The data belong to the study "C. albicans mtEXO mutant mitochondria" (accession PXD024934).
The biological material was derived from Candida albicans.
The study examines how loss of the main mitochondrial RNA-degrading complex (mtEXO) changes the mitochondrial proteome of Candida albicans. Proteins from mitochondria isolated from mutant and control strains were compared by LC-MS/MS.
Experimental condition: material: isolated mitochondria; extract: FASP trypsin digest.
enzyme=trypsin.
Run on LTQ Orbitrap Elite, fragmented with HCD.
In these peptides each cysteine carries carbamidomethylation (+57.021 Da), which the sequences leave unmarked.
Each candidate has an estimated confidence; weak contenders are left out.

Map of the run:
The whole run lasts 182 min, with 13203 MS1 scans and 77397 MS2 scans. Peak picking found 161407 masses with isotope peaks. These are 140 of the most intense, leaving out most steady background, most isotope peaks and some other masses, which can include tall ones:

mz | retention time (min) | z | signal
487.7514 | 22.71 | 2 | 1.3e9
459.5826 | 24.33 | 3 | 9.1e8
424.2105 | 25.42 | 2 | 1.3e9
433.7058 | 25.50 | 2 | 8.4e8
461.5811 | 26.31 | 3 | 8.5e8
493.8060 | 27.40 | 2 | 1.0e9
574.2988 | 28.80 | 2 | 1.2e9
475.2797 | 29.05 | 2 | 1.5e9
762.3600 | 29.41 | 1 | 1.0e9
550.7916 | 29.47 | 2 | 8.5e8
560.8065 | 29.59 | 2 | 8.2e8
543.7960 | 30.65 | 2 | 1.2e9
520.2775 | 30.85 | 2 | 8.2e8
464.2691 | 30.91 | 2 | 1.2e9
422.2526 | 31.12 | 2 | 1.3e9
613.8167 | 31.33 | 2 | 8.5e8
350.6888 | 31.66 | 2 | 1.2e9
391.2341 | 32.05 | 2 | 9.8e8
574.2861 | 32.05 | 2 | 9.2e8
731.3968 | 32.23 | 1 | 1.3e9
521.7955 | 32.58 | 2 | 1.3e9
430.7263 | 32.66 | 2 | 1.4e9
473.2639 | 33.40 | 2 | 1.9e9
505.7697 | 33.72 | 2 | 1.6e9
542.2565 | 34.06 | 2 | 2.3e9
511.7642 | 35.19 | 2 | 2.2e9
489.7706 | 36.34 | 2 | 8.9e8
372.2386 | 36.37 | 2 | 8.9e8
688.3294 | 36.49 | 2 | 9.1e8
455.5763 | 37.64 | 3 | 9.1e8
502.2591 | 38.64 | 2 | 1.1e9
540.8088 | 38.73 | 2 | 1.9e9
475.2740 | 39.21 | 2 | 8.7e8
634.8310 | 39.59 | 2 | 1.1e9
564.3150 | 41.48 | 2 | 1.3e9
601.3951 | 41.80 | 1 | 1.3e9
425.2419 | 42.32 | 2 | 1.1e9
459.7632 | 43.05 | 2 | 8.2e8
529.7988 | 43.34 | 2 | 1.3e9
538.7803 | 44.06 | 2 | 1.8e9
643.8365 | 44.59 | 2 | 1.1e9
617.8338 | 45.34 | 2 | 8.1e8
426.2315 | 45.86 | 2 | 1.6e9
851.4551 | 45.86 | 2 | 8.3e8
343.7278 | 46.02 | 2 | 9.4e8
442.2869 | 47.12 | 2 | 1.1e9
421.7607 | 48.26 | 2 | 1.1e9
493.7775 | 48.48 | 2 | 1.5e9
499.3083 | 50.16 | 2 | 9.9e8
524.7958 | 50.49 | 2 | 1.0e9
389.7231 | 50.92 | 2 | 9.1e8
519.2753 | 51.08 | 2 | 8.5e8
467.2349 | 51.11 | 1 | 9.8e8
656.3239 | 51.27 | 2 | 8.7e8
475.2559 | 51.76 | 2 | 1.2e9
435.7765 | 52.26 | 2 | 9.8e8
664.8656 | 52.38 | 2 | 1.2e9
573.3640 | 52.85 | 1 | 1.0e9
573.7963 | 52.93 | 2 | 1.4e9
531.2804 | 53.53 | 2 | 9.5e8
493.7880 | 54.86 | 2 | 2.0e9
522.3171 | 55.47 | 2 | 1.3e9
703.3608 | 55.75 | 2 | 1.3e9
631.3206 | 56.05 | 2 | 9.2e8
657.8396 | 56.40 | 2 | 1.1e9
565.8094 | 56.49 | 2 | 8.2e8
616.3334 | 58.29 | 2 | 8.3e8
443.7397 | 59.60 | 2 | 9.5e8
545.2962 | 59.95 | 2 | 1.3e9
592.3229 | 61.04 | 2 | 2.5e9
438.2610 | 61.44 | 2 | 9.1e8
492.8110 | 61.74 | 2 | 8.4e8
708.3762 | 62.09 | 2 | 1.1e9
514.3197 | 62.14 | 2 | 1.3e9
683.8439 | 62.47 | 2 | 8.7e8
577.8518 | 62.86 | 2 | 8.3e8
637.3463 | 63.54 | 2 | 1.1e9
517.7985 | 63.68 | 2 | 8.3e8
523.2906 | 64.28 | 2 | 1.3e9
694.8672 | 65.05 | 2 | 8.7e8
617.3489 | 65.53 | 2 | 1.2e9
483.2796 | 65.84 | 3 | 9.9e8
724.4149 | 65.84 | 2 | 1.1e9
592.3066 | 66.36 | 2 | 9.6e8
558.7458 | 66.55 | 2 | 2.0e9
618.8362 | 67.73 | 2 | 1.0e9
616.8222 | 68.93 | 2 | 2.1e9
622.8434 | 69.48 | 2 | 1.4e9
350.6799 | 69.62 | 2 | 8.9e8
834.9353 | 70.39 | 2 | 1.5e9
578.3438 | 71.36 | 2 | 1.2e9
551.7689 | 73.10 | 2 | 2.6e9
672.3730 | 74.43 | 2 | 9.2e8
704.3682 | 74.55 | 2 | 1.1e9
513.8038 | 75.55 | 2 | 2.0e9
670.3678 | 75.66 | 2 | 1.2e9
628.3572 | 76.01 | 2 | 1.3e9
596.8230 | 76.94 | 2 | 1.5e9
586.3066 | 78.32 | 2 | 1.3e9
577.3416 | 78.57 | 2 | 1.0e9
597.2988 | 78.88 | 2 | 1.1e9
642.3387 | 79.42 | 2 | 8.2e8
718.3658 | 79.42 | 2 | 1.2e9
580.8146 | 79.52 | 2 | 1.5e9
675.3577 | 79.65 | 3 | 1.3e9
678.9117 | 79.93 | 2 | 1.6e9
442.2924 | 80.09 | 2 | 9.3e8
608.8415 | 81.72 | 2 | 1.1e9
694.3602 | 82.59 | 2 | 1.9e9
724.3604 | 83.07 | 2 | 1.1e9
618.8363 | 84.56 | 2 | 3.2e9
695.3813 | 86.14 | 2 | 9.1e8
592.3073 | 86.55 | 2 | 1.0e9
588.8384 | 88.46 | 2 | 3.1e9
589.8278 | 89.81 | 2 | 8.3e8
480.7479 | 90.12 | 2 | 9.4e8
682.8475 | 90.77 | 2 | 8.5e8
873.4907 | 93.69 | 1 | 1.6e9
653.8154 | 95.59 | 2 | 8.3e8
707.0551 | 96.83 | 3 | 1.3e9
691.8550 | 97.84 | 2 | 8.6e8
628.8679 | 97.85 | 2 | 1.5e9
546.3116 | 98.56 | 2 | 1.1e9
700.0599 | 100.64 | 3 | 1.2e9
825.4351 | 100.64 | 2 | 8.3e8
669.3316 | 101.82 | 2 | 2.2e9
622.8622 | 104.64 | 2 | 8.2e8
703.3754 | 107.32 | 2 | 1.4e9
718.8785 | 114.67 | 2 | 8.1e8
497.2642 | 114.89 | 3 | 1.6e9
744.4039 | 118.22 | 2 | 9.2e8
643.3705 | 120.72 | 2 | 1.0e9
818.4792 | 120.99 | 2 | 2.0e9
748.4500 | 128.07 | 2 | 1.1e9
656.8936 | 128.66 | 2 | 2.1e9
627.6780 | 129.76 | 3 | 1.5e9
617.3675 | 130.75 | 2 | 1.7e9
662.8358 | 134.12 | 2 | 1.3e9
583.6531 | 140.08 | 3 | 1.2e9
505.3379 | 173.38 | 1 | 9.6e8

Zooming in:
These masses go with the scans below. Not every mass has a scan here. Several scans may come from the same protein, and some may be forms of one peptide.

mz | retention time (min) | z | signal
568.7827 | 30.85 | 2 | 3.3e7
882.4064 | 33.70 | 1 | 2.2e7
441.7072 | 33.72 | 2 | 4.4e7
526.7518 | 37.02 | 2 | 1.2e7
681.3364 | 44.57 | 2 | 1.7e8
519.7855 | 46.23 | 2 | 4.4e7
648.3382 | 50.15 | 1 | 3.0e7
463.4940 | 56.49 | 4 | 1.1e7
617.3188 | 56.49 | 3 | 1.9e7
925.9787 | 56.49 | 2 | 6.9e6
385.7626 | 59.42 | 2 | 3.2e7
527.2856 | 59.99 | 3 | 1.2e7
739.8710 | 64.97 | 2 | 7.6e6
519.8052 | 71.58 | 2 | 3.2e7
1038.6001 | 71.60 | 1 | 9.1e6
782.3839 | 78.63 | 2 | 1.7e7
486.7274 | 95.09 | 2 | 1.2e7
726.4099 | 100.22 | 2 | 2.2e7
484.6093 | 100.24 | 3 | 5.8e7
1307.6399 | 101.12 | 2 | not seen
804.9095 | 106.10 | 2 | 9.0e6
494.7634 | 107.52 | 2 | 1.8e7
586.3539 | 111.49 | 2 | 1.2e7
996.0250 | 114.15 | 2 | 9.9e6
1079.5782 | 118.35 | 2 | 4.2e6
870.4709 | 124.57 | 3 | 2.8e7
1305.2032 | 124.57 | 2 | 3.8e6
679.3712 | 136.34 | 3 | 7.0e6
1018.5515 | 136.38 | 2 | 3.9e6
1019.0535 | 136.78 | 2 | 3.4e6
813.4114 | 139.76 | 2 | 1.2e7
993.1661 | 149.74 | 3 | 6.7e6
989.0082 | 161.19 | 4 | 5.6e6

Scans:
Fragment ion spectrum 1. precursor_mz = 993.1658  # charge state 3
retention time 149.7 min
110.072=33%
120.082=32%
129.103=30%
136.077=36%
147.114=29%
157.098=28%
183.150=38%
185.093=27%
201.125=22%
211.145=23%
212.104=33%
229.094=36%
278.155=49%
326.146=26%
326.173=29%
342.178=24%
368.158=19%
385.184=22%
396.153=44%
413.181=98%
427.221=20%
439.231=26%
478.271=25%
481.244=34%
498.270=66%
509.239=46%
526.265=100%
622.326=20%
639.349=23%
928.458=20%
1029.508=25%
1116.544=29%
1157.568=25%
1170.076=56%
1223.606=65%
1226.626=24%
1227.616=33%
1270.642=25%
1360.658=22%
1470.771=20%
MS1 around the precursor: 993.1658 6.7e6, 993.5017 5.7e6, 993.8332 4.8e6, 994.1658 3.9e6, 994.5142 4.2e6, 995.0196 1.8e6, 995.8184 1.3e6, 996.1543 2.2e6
Ions assigned: y1 +K = 147.114, y2 +M = 278.155, y4 +TV = 478.271, y10 = 1223.606, y11 +H = 1360.658, y19++ = 1170.076, y20++ +I = 1226.626, b2 +SP = 185.093, b4 +NN = 413.181, b5 +I = 526.265, b6 +I = 639.349, y1-H2O = 129.103, b4-NH3 = 396.153, b5-NH3 = 509.239, b6-NH3 = 622.326, b13-H2O = 1470.771, a2 = 157.098, a4 = 385.184, a5 = 498.270, internal IP-CO = 183.150, internal IP = 211.145, internal PN = 212.104, internal NN = 229.094, internal PNN = 326.146, internal PID = 326.173, internal NNI = 342.178, internal PIDT = 427.221, internal PNNI = 439.231, imm H = 110.072, imm F = 120.082, imm Y = 136.077
Likeliest peptide: SPNNIIPIDTYFLEHPEENYLTVMK 0.90
From: Replication protein A subunit (RFA1, Q5ACX4)
Probably mixed in: VTSDISLIQTGFDIASYR/2 at m/z 993.52, with b2 = 201.125, y8 = 928.458, y9 = 1029.508, y10 = 1157.568, y11 = 1270.642

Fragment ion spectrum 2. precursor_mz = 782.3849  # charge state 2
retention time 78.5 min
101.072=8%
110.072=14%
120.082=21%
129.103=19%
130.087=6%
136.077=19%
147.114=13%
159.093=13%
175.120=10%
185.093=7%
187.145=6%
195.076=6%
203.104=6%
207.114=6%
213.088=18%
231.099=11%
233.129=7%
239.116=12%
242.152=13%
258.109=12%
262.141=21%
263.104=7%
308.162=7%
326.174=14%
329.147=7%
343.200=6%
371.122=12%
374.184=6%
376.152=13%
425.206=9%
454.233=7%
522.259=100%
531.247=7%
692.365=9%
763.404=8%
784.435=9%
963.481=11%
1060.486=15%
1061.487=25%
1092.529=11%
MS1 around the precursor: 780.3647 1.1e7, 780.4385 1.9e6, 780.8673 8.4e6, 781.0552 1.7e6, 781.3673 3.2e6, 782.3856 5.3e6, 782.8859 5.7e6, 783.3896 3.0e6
Ions assigned: y1 +K = 147.114, y2 +D = 262.141, y3 +Y = 425.206, y4 +P = 522.259, y6 +GI = 692.365, y7 +A = 763.404, y9 +AE = 963.481, y10 +E = 1092.529, b2 +ET = 231.099, y1-H2O = 129.103, y1-NH3 = 130.087, b2-H2O = 213.088, b3-H2O = 326.174, b4-H2O = 454.233, a2 = 203.104, internal LQ = 242.152, internal QE = 258.109, internal QEA = 329.147, internal TLQ = 343.200, internal PYD = 376.152, imm Q = 101.072, imm Y = 136.077
Likeliest peptide: ETLQEAEAGIPYDK 0.99
From: Uncharacterized protein (CAALFM_C105210CA, A0A1D8PDG9)

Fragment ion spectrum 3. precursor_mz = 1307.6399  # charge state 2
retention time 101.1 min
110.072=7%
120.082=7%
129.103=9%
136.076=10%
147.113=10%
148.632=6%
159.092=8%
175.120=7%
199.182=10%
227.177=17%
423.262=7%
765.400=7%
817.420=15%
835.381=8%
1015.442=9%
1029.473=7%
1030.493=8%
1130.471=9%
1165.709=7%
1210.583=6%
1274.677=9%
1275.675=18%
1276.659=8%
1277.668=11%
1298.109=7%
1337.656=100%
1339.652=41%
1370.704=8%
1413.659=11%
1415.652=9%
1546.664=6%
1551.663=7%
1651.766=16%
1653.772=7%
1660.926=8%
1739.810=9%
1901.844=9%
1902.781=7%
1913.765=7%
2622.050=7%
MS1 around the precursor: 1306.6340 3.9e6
Ions assigned: y1 +K = 147.113, y3 +YI = 423.262, y8 = 1015.442, y9 +D = 1130.471, y12 +GLI = 1413.659, y14 +TH = 1651.766, y16 +YS = 1901.844, y18++ +GV = 1029.473, b2 +IL = 227.177, y1-H2O = 129.103, a2 = 199.182, p-NH3++ = 1298.109, imm H = 110.072, imm Y = 136.076
Likeliest peptide: ILVNDGVYSTHGLIDESCSEYIK at M+2 0.70; or ILVN(+0.98)DGVYSTHGLIDESCSEYIK at M+1 0.20
From: Replication protein A subunit (RFA1, Q5ACX4)

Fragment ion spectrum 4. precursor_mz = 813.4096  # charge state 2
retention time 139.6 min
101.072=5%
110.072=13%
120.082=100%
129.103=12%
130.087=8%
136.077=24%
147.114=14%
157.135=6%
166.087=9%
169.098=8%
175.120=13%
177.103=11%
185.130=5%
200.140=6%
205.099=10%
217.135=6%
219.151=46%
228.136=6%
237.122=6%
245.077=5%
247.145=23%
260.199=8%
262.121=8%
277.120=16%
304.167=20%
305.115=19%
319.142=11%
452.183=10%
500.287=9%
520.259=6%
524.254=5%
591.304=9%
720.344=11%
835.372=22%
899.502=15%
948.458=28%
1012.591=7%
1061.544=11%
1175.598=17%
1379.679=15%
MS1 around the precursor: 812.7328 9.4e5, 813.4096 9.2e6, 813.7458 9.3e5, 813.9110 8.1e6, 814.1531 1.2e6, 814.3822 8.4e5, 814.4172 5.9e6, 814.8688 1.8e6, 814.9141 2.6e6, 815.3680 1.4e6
Ions assigned: y1 +K = 147.114, y2 +I = 260.199, y5 +SDE = 591.304, y6 +E = 720.344, y7 +D = 835.372, y8 +L = 948.458, y9 +L = 1061.544, y10 +N = 1175.598, y12 +GF = 1379.679, b2 +VF = 247.145, b3 +G = 304.167, y1-H2O = 129.103, y1-NH3 = 130.087, a2 = 219.151, internal FG-CO = 177.103, internal NL-CO = 200.140, internal FG = 205.099, internal NL = 228.136, internal DE = 245.077, internal FN = 262.121, internal GFN = 319.142, imm F = 120.082
Likeliest peptide: VFGFNLLDESDEIK 0.99
From: Replication protein A subunit (RFA1, Q5ACX4)

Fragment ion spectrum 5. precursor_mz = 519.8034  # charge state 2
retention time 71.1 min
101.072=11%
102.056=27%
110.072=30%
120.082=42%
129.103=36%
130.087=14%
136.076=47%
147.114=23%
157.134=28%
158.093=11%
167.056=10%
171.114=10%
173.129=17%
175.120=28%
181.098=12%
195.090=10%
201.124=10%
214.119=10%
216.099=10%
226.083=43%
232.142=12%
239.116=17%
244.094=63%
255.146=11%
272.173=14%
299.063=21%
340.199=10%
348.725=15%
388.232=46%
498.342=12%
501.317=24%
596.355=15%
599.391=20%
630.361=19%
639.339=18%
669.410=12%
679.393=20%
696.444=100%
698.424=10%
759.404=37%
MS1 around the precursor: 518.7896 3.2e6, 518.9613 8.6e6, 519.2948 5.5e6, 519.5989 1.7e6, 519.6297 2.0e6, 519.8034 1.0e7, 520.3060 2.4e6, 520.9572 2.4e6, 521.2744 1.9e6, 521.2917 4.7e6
Ions assigned: y1 +R = 175.120, y2 +P = 272.173, y4 +LL = 498.342, y5 +T = 599.391, y6 +P = 696.444, y6++ = 348.725, b2 +EN = 244.094, y1-NH3 = 158.093, y2-NH3 = 255.146, b2-H2O = 226.083, a1 = 102.056, a2 = 216.099
Likeliest peptide: ENVPTLLPR 0.99
From: Uncharacterized protein (CAALFM_C105210CA, A0A1D8PDG9)

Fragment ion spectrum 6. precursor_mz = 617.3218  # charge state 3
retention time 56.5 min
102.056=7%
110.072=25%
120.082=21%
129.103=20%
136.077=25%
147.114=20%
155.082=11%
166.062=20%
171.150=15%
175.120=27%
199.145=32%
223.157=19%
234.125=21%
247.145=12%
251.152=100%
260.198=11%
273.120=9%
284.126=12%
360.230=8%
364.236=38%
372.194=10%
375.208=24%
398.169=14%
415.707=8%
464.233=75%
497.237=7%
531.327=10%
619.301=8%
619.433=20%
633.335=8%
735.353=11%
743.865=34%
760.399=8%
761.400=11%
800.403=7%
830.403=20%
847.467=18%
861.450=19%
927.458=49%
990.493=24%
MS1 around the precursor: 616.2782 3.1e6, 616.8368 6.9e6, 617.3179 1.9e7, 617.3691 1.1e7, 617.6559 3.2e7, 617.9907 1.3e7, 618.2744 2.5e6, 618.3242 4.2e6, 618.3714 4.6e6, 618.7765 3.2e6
Ions assigned: y1 +R = 175.120, y4 +LKD = 531.327, y6 +ND = 760.399, y7 +T = 861.450, y8 +Q(+0.98) = 990.493, y13++ = 743.865, y14++ +I = 800.403, b2 +LH = 251.152, b3 +I = 364.236, b7 = 761.400, y2-NH3 = 273.120, y13-NH3++ = 735.353, b7-H2O++ = 372.194, a2 = 223.157, internal PG = 155.082, internal PGE = 284.126, internal PGEN = 398.169, internal PGENV = 497.237, imm E = 102.056, imm H = 110.072
Likeliest peptide: LHIPGENVQ(+0.98)TNDLKDR 0.98
From: Uncharacterized protein (CAALFM_C105210CA, A0A1D8PDG9)

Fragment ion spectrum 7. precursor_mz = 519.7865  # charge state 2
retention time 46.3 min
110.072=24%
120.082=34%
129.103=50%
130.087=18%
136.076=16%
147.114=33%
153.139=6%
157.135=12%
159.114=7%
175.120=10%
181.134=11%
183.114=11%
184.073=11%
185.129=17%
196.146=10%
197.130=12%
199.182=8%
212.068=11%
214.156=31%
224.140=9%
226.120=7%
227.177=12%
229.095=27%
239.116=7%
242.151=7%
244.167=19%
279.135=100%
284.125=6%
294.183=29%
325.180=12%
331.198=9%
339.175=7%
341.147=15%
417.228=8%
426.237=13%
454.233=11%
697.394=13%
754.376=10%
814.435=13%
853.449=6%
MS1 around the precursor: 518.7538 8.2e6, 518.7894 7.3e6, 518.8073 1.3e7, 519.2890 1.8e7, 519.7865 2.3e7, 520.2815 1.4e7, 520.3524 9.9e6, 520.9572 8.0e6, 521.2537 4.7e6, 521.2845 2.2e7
Ions assigned: y1 +K = 147.114, y2 +P = 244.167, y7 = 697.394, b2 +NN = 229.095, y1-H2O = 129.103, y1-NH3 = 130.087, b2-NH3 = 212.068
Likeliest peptide: NNLPADGIPK 0.80
From: Uncharacterized protein (CAALFM_C105210CA, A0A1D8PDG9), if the peptide is right

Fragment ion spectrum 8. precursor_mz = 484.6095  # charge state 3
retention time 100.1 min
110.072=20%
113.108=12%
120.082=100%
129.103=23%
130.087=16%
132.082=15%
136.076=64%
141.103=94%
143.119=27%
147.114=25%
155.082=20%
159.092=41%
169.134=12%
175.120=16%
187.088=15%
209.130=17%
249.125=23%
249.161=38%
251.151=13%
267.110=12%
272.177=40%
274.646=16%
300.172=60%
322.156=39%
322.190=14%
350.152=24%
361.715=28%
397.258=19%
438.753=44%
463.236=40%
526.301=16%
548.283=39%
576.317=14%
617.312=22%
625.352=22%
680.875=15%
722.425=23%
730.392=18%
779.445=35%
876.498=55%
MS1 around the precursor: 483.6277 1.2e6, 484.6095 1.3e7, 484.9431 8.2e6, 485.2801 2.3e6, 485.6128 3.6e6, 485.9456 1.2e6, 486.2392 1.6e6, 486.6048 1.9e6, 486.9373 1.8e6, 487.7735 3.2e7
Ions assigned: y1 +K = 147.114, y3 +HI = 397.258, y4 +E = 526.301, y6 +PV = 722.425, y6++ = 361.715, y7 +G = 779.445, y8 +P = 876.498, y8++ = 438.753, b2 +IW = 300.172, b3 +Y = 463.236, b4 +L = 576.317, b6 +PG = 730.392, y1-H2O = 129.103, y1-NH3 = 130.087, a2 = 272.177, internal PG = 155.082, internal HI = 251.151, internal EH = 267.110, internal WY-CO = 322.156, internal WY = 350.152, internal PGPVEH = 617.312, imm H = 110.072, imm Y = 136.076, imm W = 159.092
Likeliest peptide: IWYLPGPVEHIK 0.99
From: Uncharacterized protein (CAALFM_C105210CA, A0A1D8PDG9)

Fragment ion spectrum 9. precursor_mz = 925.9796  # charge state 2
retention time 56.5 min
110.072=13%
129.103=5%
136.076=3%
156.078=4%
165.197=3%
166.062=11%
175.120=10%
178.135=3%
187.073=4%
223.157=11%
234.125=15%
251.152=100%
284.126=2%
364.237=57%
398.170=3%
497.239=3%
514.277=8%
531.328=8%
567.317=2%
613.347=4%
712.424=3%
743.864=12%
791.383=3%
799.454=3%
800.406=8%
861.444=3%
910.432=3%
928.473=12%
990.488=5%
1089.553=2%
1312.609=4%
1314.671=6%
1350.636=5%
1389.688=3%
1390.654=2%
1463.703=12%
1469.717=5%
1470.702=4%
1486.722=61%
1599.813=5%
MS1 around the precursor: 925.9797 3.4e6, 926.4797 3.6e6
Ions assigned: y1 +R = 175.120, y4 +LKD = 531.328, y7 +TND = 861.444, y8 +Q(+0.98) = 990.488, y9 +V = 1089.553, y13 = 1486.722, y13++ = 743.864, y14 +I = 1599.813, y14++ = 800.406, b2 +LH = 251.152, b3 +I = 364.237, a2 = 223.157, internal GE = 187.073, internal PGE = 284.126, internal PGEN = 398.170, internal PGENV = 497.239, imm H = 110.072
Likeliest peptide: LHIPGENVQ(+0.98)TNDLKDR at M+1 0.50
From: Uncharacterized protein (CAALFM_C105210CA, A0A1D8PDG9), if the peptide is right

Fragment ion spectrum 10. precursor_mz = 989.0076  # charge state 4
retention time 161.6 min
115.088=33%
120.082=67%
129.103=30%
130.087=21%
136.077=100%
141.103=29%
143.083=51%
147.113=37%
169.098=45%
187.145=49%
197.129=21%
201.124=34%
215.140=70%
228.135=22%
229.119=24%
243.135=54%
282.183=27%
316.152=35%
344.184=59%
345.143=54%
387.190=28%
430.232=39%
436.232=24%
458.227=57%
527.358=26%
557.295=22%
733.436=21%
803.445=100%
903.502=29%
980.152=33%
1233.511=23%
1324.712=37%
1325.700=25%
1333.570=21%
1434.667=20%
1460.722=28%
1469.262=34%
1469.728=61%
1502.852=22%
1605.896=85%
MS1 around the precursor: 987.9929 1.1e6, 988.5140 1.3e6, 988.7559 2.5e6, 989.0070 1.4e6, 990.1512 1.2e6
Ions assigned: -
Likeliest peptide: unknown

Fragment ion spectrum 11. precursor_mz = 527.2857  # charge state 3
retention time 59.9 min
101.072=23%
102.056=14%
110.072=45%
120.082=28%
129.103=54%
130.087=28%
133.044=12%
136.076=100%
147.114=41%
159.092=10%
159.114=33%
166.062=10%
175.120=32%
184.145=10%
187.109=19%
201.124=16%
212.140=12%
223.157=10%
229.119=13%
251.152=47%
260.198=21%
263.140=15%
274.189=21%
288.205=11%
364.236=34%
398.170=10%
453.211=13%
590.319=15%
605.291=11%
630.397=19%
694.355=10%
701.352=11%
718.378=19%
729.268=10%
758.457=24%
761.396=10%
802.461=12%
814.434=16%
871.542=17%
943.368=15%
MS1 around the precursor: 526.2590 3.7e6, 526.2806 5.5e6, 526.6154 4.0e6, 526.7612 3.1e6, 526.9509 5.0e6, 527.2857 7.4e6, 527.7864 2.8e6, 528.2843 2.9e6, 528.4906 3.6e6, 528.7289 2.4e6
Ions assigned: y1 +K = 147.114, y2 +L = 260.198, y5 +TND = 590.319, y6 +Q = 718.378, b2 +LH = 251.152, b3 +I = 364.236, b7 = 761.396, y1-H2O = 129.103, y1-NH3 = 130.087, y6-NH3 = 701.352, a2 = 223.157, internal PGEN = 398.170, imm Q = 101.072, imm E = 102.056, imm H = 110.072
Likeliest peptide: LHIPGENVQTNDLK at M+2 0.99
From: Uncharacterized protein (CAALFM_C105210CA, A0A1D8PDG9)

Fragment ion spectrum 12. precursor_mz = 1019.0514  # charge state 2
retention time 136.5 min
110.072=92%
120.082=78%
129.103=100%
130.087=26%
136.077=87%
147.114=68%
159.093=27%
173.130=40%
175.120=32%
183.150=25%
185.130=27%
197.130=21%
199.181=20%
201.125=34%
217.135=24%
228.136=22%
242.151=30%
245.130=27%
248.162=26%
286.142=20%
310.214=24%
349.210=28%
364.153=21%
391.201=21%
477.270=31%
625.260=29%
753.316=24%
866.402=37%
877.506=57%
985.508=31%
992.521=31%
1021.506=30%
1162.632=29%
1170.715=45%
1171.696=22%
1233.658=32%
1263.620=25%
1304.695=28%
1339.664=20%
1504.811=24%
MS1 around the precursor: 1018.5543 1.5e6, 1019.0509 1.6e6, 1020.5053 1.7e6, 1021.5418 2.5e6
Ions assigned: y1 +K = 147.114, b6 = 625.260, b7 +Q = 753.316, b8 +I = 866.402, y1-H2O = 129.103, y1-NH3 = 130.087, imm H = 110.072
Likeliest peptide: EGHDSVQIPMILQITNIK at M+1 0.50
From: Replication protein A subunit (RFA1, Q5ACX4), if the peptide is right

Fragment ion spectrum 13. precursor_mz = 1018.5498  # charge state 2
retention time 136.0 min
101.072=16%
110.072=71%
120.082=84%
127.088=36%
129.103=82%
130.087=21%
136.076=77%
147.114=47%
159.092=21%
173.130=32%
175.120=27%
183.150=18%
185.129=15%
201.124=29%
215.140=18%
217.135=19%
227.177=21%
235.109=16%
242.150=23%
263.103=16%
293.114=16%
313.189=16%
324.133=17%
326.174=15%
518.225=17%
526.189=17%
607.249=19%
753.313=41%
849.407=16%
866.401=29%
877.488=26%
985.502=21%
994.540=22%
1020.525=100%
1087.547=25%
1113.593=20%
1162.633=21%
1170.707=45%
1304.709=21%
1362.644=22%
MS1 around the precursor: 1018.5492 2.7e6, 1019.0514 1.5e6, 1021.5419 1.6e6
Ions assigned: y1 +K = 147.114, y10 = 1170.707, b3 +EGH = 324.133, b5 +DS = 526.189, b7 +VQ = 753.313, b8 +I = 866.401, y1-H2O = 129.103, y1-NH3 = 130.087, b6-H2O = 607.249, imm Q = 101.072, imm H = 110.072
Likeliest peptide: EGHDSVQIPMILQITNIK 0.90
From: Replication protein A subunit (RFA1, Q5ACX4)

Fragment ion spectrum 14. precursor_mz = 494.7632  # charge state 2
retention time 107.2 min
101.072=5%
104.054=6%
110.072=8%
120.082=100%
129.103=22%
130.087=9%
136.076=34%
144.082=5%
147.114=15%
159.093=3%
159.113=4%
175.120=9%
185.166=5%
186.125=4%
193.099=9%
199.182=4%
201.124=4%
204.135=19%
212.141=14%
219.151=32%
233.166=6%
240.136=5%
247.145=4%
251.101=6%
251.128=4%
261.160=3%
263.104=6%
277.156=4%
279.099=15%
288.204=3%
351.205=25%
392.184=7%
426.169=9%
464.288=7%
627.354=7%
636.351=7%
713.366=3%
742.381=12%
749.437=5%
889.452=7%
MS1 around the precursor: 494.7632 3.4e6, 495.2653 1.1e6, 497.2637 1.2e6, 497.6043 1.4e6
Ions assigned: y1 +K = 147.114, y2 +G = 204.135, y3 +F = 351.205, y4 +L = 464.288, y5 +Y = 627.354, y6 +D = 742.381, y7 +F = 889.452, b2 +VF = 247.145, y1-H2O = 129.103, y1-NH3 = 130.087, y2-H2O = 186.125, a2 = 219.151, internal LF-CO = 233.166, internal LF = 261.160, internal FD = 263.104, internal YL = 277.156, internal DY = 279.099, internal DYL = 392.184, internal FDY = 426.169, imm F = 120.082, imm Y = 136.076
Likeliest peptide: VFDYLFGK 0.99
From: Uncharacterized protein (CAALFM_C105210CA, A0A1D8PDG9)

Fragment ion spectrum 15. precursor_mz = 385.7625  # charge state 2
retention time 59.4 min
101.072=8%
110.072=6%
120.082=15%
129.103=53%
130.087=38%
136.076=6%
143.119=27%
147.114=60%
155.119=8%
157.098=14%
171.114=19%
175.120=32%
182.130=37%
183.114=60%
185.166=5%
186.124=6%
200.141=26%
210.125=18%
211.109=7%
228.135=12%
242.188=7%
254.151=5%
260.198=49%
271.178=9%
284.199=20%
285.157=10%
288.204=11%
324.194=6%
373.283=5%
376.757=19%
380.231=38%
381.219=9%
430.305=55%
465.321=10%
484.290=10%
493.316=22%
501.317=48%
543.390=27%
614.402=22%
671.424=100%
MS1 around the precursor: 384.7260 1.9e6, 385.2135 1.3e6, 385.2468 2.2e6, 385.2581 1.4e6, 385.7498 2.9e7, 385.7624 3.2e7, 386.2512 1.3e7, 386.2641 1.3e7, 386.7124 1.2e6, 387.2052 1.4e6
Ions assigned: y1 +K = 147.114, y2 +L = 260.198, y3 +I = 373.283, y4 +G = 430.305, y5 +I = 543.390, b2 +QV = 228.135, y1-H2O = 129.103, y1-NH3 = 130.087, y2-H2O = 242.188, b2-H2O = 210.125, b2-NH3 = 211.109, b3-NH3 = 324.194, b4-H2O = 380.231, b4-NH3 = 381.219, b5-H2O = 493.316, a1 = 101.072, a2 = 200.141, p-H2O++ = 376.757, internal IG-CO = 143.119, internal IG = 171.114, internal IGI = 284.199
Likeliest peptide: QVIGILK 0.99
From: Uncharacterized protein (CAALFM_C105210CA, A0A1D8PDG9)

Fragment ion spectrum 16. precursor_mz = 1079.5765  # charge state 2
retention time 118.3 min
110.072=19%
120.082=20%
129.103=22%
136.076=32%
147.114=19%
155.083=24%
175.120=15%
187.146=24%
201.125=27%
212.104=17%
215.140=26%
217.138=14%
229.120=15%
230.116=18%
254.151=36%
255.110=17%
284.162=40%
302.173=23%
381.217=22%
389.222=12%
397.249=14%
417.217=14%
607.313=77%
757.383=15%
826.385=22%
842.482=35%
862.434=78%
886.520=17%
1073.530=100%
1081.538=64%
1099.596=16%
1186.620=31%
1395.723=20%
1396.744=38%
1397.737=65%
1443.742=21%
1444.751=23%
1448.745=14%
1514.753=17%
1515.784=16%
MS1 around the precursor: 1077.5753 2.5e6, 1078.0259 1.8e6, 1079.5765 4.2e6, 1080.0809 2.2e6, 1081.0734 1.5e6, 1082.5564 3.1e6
Ions assigned: y1 +K = 147.114, y3 +SF = 381.217, y5 +PE = 607.313, y8 +PGT = 862.434, y10 +PN = 1073.530, y11 +I = 1186.620, y14 +GSI = 1443.742, b2 +TL = 215.140, b3 +S = 302.173, y1-H2O = 129.103, b3-H2O = 284.162, b4-H2O = 397.249, a2 = 187.146, internal PG = 155.083, internal LS = 201.125, internal PN = 212.104, internal TQ = 230.116, imm F = 120.082, y14 M+1 = 1444.751
Likeliest peptide: TLSLTQAGSIIPNPGTPESFK 0.90
From: Replication protein A subunit (RFA1, Q5ACX4)

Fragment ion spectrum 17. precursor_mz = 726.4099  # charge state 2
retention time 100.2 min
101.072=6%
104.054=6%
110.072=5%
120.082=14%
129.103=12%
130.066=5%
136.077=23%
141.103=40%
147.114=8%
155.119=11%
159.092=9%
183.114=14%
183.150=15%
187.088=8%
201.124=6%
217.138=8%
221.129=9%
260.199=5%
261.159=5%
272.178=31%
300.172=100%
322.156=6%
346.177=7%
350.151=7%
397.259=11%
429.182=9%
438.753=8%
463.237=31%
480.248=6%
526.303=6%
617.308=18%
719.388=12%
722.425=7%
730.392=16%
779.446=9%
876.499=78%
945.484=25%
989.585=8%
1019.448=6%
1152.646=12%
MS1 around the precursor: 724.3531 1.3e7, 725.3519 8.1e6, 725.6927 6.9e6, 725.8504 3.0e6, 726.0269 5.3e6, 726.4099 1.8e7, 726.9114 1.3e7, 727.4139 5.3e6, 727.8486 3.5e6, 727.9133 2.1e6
Same neutral mass as scan 8, at another charge and at about the same time. Shared peaks include that scan's b6, y1, y3, y4, y6, y7, y8 and y8++.
Ions assigned: y1 +K = 147.114, y2 +I = 260.199, y3 +H = 397.259, y4 +E = 526.303, y6 +PV = 722.425, y7 +G = 779.446, y8 +P = 876.499, y8++ = 438.753, y9 +L = 989.585, y10 +Y = 1152.646, b2 +IW = 300.172, b3 +Y = 463.237, b6 +LPG = 730.392, y1-H2O = 129.103, a2 = 272.178, internal WY-CO = 322.156, internal WY = 350.151, internal PGPVE = 480.248, internal PGPVEH = 617.308, imm H = 110.072, imm Y = 136.077, imm W = 159.092
Likeliest peptide: IWYLPGPVEHIK 0.99
From: Uncharacterized protein (CAALFM_C105210CA, A0A1D8PDG9)

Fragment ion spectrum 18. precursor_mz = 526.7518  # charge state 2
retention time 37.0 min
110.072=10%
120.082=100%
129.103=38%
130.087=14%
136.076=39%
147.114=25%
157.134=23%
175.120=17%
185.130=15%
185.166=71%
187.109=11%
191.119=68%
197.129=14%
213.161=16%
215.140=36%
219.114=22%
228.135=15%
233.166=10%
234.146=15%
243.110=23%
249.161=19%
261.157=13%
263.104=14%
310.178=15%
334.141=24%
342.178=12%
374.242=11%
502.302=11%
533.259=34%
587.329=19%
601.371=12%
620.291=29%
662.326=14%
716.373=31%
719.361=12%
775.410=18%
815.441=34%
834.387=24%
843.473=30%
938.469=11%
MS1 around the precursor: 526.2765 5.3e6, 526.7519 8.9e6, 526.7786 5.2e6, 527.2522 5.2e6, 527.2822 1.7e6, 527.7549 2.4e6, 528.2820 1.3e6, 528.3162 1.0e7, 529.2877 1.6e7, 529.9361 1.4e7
Ions assigned: y1 +K = 147.114, y2 +S = 234.146, y5 +PSD = 533.259, y6 +S = 620.291, y7 +V = 719.361, y8 +D = 834.387, b2 +AF = 219.114, b3 +D = 334.141, y1-H2O = 129.103, y1-NH3 = 130.087, a2 = 191.119, imm F = 120.082
Likeliest peptide: AFDVSPSDSK 0.99
From: Replication protein A subunit (RFA1, Q5ACX4)

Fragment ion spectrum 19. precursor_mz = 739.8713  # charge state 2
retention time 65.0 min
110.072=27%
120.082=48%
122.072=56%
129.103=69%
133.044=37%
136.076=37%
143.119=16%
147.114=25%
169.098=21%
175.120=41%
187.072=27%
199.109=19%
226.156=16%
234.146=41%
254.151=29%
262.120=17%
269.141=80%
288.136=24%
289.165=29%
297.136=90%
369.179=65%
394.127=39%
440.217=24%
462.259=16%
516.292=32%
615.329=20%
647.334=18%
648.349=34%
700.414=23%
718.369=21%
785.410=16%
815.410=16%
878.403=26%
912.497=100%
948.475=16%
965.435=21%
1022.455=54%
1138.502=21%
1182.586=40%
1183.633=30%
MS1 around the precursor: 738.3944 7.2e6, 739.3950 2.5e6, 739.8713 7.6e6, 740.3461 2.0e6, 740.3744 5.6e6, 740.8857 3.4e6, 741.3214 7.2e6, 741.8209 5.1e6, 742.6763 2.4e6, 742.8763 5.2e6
Ions assigned: y1 +R = 175.120, y9 = 1138.502, imm F = 120.082
Likeliest peptide: KLVFQDNDGTWR 0.60
From: Replication protein A subunit (RFA1, Q5ACX4), if the peptide is right

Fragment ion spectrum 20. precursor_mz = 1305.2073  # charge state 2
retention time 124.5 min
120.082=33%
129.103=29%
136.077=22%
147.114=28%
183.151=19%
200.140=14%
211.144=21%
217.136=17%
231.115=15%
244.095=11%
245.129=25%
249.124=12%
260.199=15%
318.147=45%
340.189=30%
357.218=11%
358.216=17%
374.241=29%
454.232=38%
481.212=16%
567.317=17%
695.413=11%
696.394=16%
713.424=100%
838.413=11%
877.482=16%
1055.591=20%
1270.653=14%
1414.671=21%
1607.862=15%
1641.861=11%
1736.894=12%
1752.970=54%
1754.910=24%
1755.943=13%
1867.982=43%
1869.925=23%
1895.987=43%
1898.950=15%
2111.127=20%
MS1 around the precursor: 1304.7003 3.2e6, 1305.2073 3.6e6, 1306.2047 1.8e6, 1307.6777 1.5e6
Ions assigned: y1 +K = 147.114, y2 +L = 260.199, y3 +N = 374.241, y6 +PLE = 713.424, y16 = 1752.970, y19++ +PFI = 1055.591, b2 +FT = 249.124, b17 = 1895.987, y1-H2O = 129.103, y3-NH3 = 357.218, y6-H2O = 695.413, y6-NH3 = 696.394, b2-H2O = 231.115, b3-H2O = 318.147, b4-H2O = 481.212, b7-H2O = 838.413, a17 = 1867.982, internal IP-CO = 183.151, internal IP = 211.144, internal PF-CO = 217.136, internal EN = 244.095, internal PF = 245.129, internal PLE = 340.189, internal PFI = 358.216, internal PLEN = 454.232, internal PLENL = 567.317, imm F = 120.082, imm Y = 136.077
Likeliest peptide: FTSYPFIPGRPTPAYTVPLENLK at M+1 0.90
From: Uncharacterized protein (CAALFM_C105210CA, A0A1D8PDG9)

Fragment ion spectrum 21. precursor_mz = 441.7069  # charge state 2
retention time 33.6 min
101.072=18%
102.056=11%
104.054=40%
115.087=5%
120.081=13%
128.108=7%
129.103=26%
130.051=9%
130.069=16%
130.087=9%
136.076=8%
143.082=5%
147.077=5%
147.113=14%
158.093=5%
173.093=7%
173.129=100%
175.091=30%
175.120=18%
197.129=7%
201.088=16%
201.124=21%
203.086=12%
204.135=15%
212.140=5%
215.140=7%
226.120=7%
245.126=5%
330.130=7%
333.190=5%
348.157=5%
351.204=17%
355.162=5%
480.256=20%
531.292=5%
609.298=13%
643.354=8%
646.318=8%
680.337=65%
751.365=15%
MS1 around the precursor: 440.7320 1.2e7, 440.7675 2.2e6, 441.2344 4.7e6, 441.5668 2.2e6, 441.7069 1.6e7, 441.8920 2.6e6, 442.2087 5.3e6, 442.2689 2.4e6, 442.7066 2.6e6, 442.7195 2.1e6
Ions assigned: y1 +K = 147.113, y2 +G = 204.135, y3 +F = 351.204, y7 = 751.365, b2 +MA = 203.086, y1-H2O = 129.103, y1-NH3 = 130.087, a2 = 175.091, internal AEE = 330.130, imm E = 102.056, imm M = 104.054, imm F = 120.081
Likeliest peptide: MAAEEFGK 0.99
From: Uncharacterized protein (CAALFM_C105210CA, A0A1D8PDG9)

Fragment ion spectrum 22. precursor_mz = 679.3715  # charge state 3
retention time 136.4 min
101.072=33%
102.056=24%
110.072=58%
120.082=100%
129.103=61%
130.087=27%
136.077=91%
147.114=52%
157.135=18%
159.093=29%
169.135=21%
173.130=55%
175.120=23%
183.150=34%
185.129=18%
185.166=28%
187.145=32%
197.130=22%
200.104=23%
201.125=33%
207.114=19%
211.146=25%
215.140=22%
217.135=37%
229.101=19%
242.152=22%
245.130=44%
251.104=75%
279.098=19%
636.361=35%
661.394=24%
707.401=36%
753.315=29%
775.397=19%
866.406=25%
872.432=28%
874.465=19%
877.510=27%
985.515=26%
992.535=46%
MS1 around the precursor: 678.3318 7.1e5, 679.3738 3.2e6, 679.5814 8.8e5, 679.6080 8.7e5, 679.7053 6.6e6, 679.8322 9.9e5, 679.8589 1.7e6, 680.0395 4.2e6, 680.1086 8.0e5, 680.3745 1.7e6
Same neutral mass as scan 13, in a different charge state and at about the same time. Recurring here: that scan's b7, b8 and y1.
Ions assigned: y1 +K = 147.114, b7 = 753.315, b8 +I = 866.406, y1-H2O = 129.103, y1-NH3 = 130.087, a1 = 102.056, imm Q = 101.072, imm H = 110.072
Likeliest peptide: EGHDSVQIPMILQITNIK 0.60
From: Replication protein A subunit (RFA1, Q5ACX4), if the peptide is right

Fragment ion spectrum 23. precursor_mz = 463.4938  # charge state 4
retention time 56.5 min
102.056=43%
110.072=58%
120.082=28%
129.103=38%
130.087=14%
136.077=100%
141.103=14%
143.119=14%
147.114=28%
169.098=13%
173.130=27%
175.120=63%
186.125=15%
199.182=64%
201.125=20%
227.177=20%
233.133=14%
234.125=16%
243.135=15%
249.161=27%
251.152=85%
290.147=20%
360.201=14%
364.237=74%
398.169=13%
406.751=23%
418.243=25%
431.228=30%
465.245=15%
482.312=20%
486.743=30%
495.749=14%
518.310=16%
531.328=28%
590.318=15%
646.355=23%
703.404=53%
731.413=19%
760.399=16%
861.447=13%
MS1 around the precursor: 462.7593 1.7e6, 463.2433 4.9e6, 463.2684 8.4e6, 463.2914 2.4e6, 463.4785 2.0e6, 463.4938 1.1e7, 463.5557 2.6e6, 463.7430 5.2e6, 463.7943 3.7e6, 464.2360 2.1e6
Ions assigned: y1 +R = 175.120, y2 +D = 290.147, y3 +K = 418.243, y4 +L = 531.328, y5 +D = 646.355, y6 +N = 760.399, y7 +T = 861.447, y7++ = 431.228, y8++ +Q(+0.98) = 495.749, b2 +LH = 251.152, b3 +I = 364.237, b5 +PG = 518.310, b9-NH3++ = 486.743, internal PGEN = 398.169, imm E = 102.056, imm H = 110.072
Likeliest peptide: LHIPGENVQ(+0.98)TNDLKDR at M+1 0.65; or LHIPGEN(+0.98)VQTNDLKDR at M+1 0.20
From: Uncharacterized protein (CAALFM_C105210CA, A0A1D8PDG9)

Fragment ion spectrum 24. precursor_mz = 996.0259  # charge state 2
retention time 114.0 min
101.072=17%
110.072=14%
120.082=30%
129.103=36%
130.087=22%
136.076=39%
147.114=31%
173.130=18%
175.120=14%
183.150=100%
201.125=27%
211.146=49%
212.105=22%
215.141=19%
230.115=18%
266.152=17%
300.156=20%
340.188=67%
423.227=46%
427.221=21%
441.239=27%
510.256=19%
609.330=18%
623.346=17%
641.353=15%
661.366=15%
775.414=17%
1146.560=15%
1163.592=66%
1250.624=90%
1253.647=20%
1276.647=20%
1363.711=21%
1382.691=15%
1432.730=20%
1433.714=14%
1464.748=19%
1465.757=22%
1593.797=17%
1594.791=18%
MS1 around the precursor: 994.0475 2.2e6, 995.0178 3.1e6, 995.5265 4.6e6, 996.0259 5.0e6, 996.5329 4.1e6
Ions assigned: y1 +K = 147.114, y5 = 661.366, y6 +N = 775.414, y9 +PYQ = 1163.592, y10 +S = 1250.624, y11 +I = 1363.711, y12 +T = 1464.748, y13 +E = 1593.797, y1-H2O = 129.103, y1-NH3 = 130.087, y9-NH3 = 1146.560, b3-H2O = 266.152, b6-H2O = 609.330, internal PIE = 340.188, internal SPIE = 427.221, internal PIET = 441.239, internal PIETIS = 641.353, imm Q = 101.072, imm Y = 136.076, y12 M+1 = 1465.757, y13 M+1 = 1594.791
Likeliest peptide: VSPIETISPYQNNWTIK at M+1 0.99
From: Replication protein A subunit (RFA1, Q5ACX4)

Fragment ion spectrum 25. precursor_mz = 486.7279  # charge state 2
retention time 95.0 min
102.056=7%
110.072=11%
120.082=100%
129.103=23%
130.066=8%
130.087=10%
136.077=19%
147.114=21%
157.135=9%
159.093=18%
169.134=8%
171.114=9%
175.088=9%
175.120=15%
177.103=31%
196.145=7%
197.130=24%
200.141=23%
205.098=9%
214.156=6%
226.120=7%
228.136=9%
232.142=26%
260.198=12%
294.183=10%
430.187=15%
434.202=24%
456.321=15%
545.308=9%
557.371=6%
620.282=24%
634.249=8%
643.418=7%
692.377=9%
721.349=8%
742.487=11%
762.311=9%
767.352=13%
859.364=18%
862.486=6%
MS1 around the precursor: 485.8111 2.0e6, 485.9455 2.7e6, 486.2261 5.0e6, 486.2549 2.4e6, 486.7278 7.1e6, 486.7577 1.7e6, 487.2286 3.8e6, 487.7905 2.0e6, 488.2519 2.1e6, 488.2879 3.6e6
Ions assigned: y1 +R = 175.120, y2 +G = 232.142, y4 +SD = 434.202, y5 +W = 620.282, y6 +F = 767.352, b2 +GF = 205.098, a2 = 177.103, imm F = 120.082, imm W = 159.093
Likeliest peptide: GFFWSDGR at M+1 0.99
From: Uncharacterized protein (CAALFM_C105210CA, A0A1D8PDG9)

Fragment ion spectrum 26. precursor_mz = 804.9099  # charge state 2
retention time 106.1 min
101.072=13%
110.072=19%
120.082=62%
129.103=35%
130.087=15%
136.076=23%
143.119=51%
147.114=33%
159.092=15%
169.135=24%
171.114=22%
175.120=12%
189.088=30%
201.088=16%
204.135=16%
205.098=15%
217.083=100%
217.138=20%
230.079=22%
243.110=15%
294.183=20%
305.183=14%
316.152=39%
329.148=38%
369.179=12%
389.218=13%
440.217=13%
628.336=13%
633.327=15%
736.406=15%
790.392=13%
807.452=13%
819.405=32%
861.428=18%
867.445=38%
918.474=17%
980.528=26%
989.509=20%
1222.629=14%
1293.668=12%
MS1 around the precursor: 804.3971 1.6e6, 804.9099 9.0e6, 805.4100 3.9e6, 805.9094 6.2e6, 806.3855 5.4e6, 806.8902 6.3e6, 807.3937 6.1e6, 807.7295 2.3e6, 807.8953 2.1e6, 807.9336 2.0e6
Ions assigned: y1 +K = 147.114, y2 +F = 294.183, y6 = 736.406, y7 +M = 867.445, y8 +I = 980.528, y10 +NQ = 1222.629, y11 +A = 1293.668, b2 +SE = 217.083, b3 +V = 316.152, y1-H2O = 129.103, y1-NH3 = 130.087, b4-H2O = 369.179, a2 = 189.088, internal VA-CO = 143.119, internal VA = 171.114, internal NQ = 243.110, imm Q = 101.072, imm F = 120.082
Likeliest peptide: SEVANQIMNNTLFK 0.99
From: Replication protein A subunit (RFA1, Q5ACX4)

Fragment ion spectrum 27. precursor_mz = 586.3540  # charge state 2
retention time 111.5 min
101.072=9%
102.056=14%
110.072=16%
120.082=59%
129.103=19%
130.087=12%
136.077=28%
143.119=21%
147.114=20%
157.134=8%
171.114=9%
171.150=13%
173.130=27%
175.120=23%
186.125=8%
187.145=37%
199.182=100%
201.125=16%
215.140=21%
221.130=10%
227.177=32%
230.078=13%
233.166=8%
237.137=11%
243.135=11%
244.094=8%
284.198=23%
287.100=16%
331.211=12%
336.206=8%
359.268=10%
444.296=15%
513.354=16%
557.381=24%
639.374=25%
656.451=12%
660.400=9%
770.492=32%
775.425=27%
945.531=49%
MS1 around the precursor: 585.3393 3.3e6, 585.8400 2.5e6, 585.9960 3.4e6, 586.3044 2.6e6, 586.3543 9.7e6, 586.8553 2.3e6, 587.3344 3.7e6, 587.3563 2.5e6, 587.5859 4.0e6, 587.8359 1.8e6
Ions assigned: y1 +K = 147.114, y3 +LV = 359.268, y6 +ATE = 660.400, y7 +D = 775.425, y9 +GI = 945.531, b2 +LL = 227.177, b3 +G = 284.198, y1-H2O = 129.103, y1-NH3 = 130.087, a2 = 199.182, imm E = 102.056
Likeliest peptide: LLGIDATELVK 0.99
From: Replication protein A subunit (RFA1, Q5ACX4)

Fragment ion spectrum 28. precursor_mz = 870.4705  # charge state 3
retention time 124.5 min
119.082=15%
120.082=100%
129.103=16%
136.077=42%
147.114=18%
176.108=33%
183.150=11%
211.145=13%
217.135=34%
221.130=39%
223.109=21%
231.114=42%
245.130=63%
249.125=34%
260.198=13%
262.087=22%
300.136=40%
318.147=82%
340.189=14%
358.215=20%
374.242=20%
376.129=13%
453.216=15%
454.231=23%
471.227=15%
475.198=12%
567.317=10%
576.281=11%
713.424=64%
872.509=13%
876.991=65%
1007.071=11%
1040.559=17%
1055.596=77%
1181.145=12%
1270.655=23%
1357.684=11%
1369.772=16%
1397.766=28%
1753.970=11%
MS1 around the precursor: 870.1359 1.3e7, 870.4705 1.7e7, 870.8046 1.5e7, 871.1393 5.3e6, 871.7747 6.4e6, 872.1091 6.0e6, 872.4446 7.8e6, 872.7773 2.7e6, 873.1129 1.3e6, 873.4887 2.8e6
Ions assigned: y1 +K = 147.114, y2 +L = 260.198, y3 +N = 374.242, y6 +PLE = 713.424, y16++ = 876.991, y18++ +FI = 1007.071, y19++ +P = 1055.596, b2 +FT = 249.125, y1-H2O = 129.103, b2-H2O = 231.114, b3-H2O = 318.147, a2 = 221.130, internal IP-CO = 183.150, internal IP = 211.145, internal PF-CO = 217.135, internal PF = 245.130, internal PLE = 340.189, internal PFI = 358.215, internal PLEN = 454.231, internal PLENL = 567.317, imm F = 120.082, imm Y = 136.077
Likeliest peptide: FTSYPFIPGRPTPAYTVPLENLK at M+1 0.90
From: Uncharacterized protein (CAALFM_C105210CA, A0A1D8PDG9)

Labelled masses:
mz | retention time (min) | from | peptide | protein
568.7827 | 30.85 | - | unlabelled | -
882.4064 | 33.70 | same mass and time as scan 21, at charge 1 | MAAEEFGK | Uncharacterized protein (A0A1D8PDG9)
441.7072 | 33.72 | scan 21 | MAAEEFGK | Uncharacterized protein (A0A1D8PDG9)
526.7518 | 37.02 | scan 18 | AFDVSPSDSK | RFA1
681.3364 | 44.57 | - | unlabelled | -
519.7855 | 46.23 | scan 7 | NNLPADGIPK (uncertain) | Uncharacterized protein (A0A1D8PDG9), if the peptide is right
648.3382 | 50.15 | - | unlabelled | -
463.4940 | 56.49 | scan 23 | LHIPGENVQ(+0.98)TNDLKDR at M+1 (uncertain) | Uncharacterized protein (A0A1D8PDG9)
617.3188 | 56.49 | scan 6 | LHIPGENVQ(+0.98)TNDLKDR | Uncharacterized protein (A0A1D8PDG9)
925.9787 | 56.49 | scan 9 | LHIPGENVQ(+0.98)TNDLKDR at M+1 (only a guess) | Uncharacterized protein (A0A1D8PDG9), if the peptide is right
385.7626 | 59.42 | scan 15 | QVIGILK | Uncharacterized protein (A0A1D8PDG9)
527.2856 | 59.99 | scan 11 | LHIPGENVQTNDLK at M+2 | Uncharacterized protein (A0A1D8PDG9)
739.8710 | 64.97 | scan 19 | KLVFQDNDGTWR (uncertain) | RFA1, if the peptide is right
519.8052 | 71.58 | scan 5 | ENVPTLLPR | Uncharacterized protein (A0A1D8PDG9)
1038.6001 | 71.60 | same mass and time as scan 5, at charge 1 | ENVPTLLPR | Uncharacterized protein (A0A1D8PDG9)
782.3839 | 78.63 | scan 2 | ETLQEAEAGIPYDK | Uncharacterized protein (A0A1D8PDG9)
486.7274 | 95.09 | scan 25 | GFFWSDGR at M+1 | Uncharacterized protein (A0A1D8PDG9)
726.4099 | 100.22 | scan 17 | IWYLPGPVEHIK | Uncharacterized protein (A0A1D8PDG9)
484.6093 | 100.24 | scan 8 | IWYLPGPVEHIK | Uncharacterized protein (A0A1D8PDG9)
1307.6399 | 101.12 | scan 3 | ILVNDGVYSTHGLIDESCSEYIK at M+2 (uncertain) | RFA1
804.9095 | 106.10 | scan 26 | SEVANQIMNNTLFK | RFA1
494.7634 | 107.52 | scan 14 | VFDYLFGK | Uncharacterized protein (A0A1D8PDG9)
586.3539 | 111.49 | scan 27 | LLGIDATELVK | RFA1
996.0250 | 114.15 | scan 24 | VSPIETISPYQNNWTIK at M+1 | RFA1
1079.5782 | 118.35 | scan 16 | TLSLTQAGSIIPNPGTPESFK | RFA1
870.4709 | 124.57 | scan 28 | FTSYPFIPGRPTPAYTVPLENLK at M+1 | Uncharacterized protein (A0A1D8PDG9)
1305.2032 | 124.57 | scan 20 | FTSYPFIPGRPTPAYTVPLENLK at M+1 | Uncharacterized protein (A0A1D8PDG9)
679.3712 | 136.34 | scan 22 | EGHDSVQIPMILQITNIK (uncertain) | RFA1, if the peptide is right
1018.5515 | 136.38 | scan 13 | EGHDSVQIPMILQITNIK | RFA1
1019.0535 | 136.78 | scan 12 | EGHDSVQIPMILQITNIK at M+1 (only a guess) | RFA1, if the peptide is right
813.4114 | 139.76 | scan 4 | VFGFNLLDESDEIK | RFA1
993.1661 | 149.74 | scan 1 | SPNNIIPIDTYFLEHPEENYLTVMK | RFA1
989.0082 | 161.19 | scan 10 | unlabelled | -

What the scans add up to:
- Scans 1, 3, 4, 13, 16, 18, 24, 26 and 27: 9 peptides of Replication protein A subunit (RFA1, Q5ACX4). These scans cover residues 18-45, 49-71, 111-135, 181-197, 218-231, 387-407, 548-558 and 564-577 of its 624 residues. Scans 12, 19 and 22 may belong here too.
- Scans 2, 5, 6, 8, 11, 14, 15, 17, 20, 21, 23, 25 and 28: 10 peptides of Uncharacterized protein (CAALFM_C105210CA, A0A1D8PDG9). These scans cover residues 64-79, 88-96, 110-116, 212-246, 290-319 and 347-354 of its 385 residues. Scans 7 and 9 may belong here too.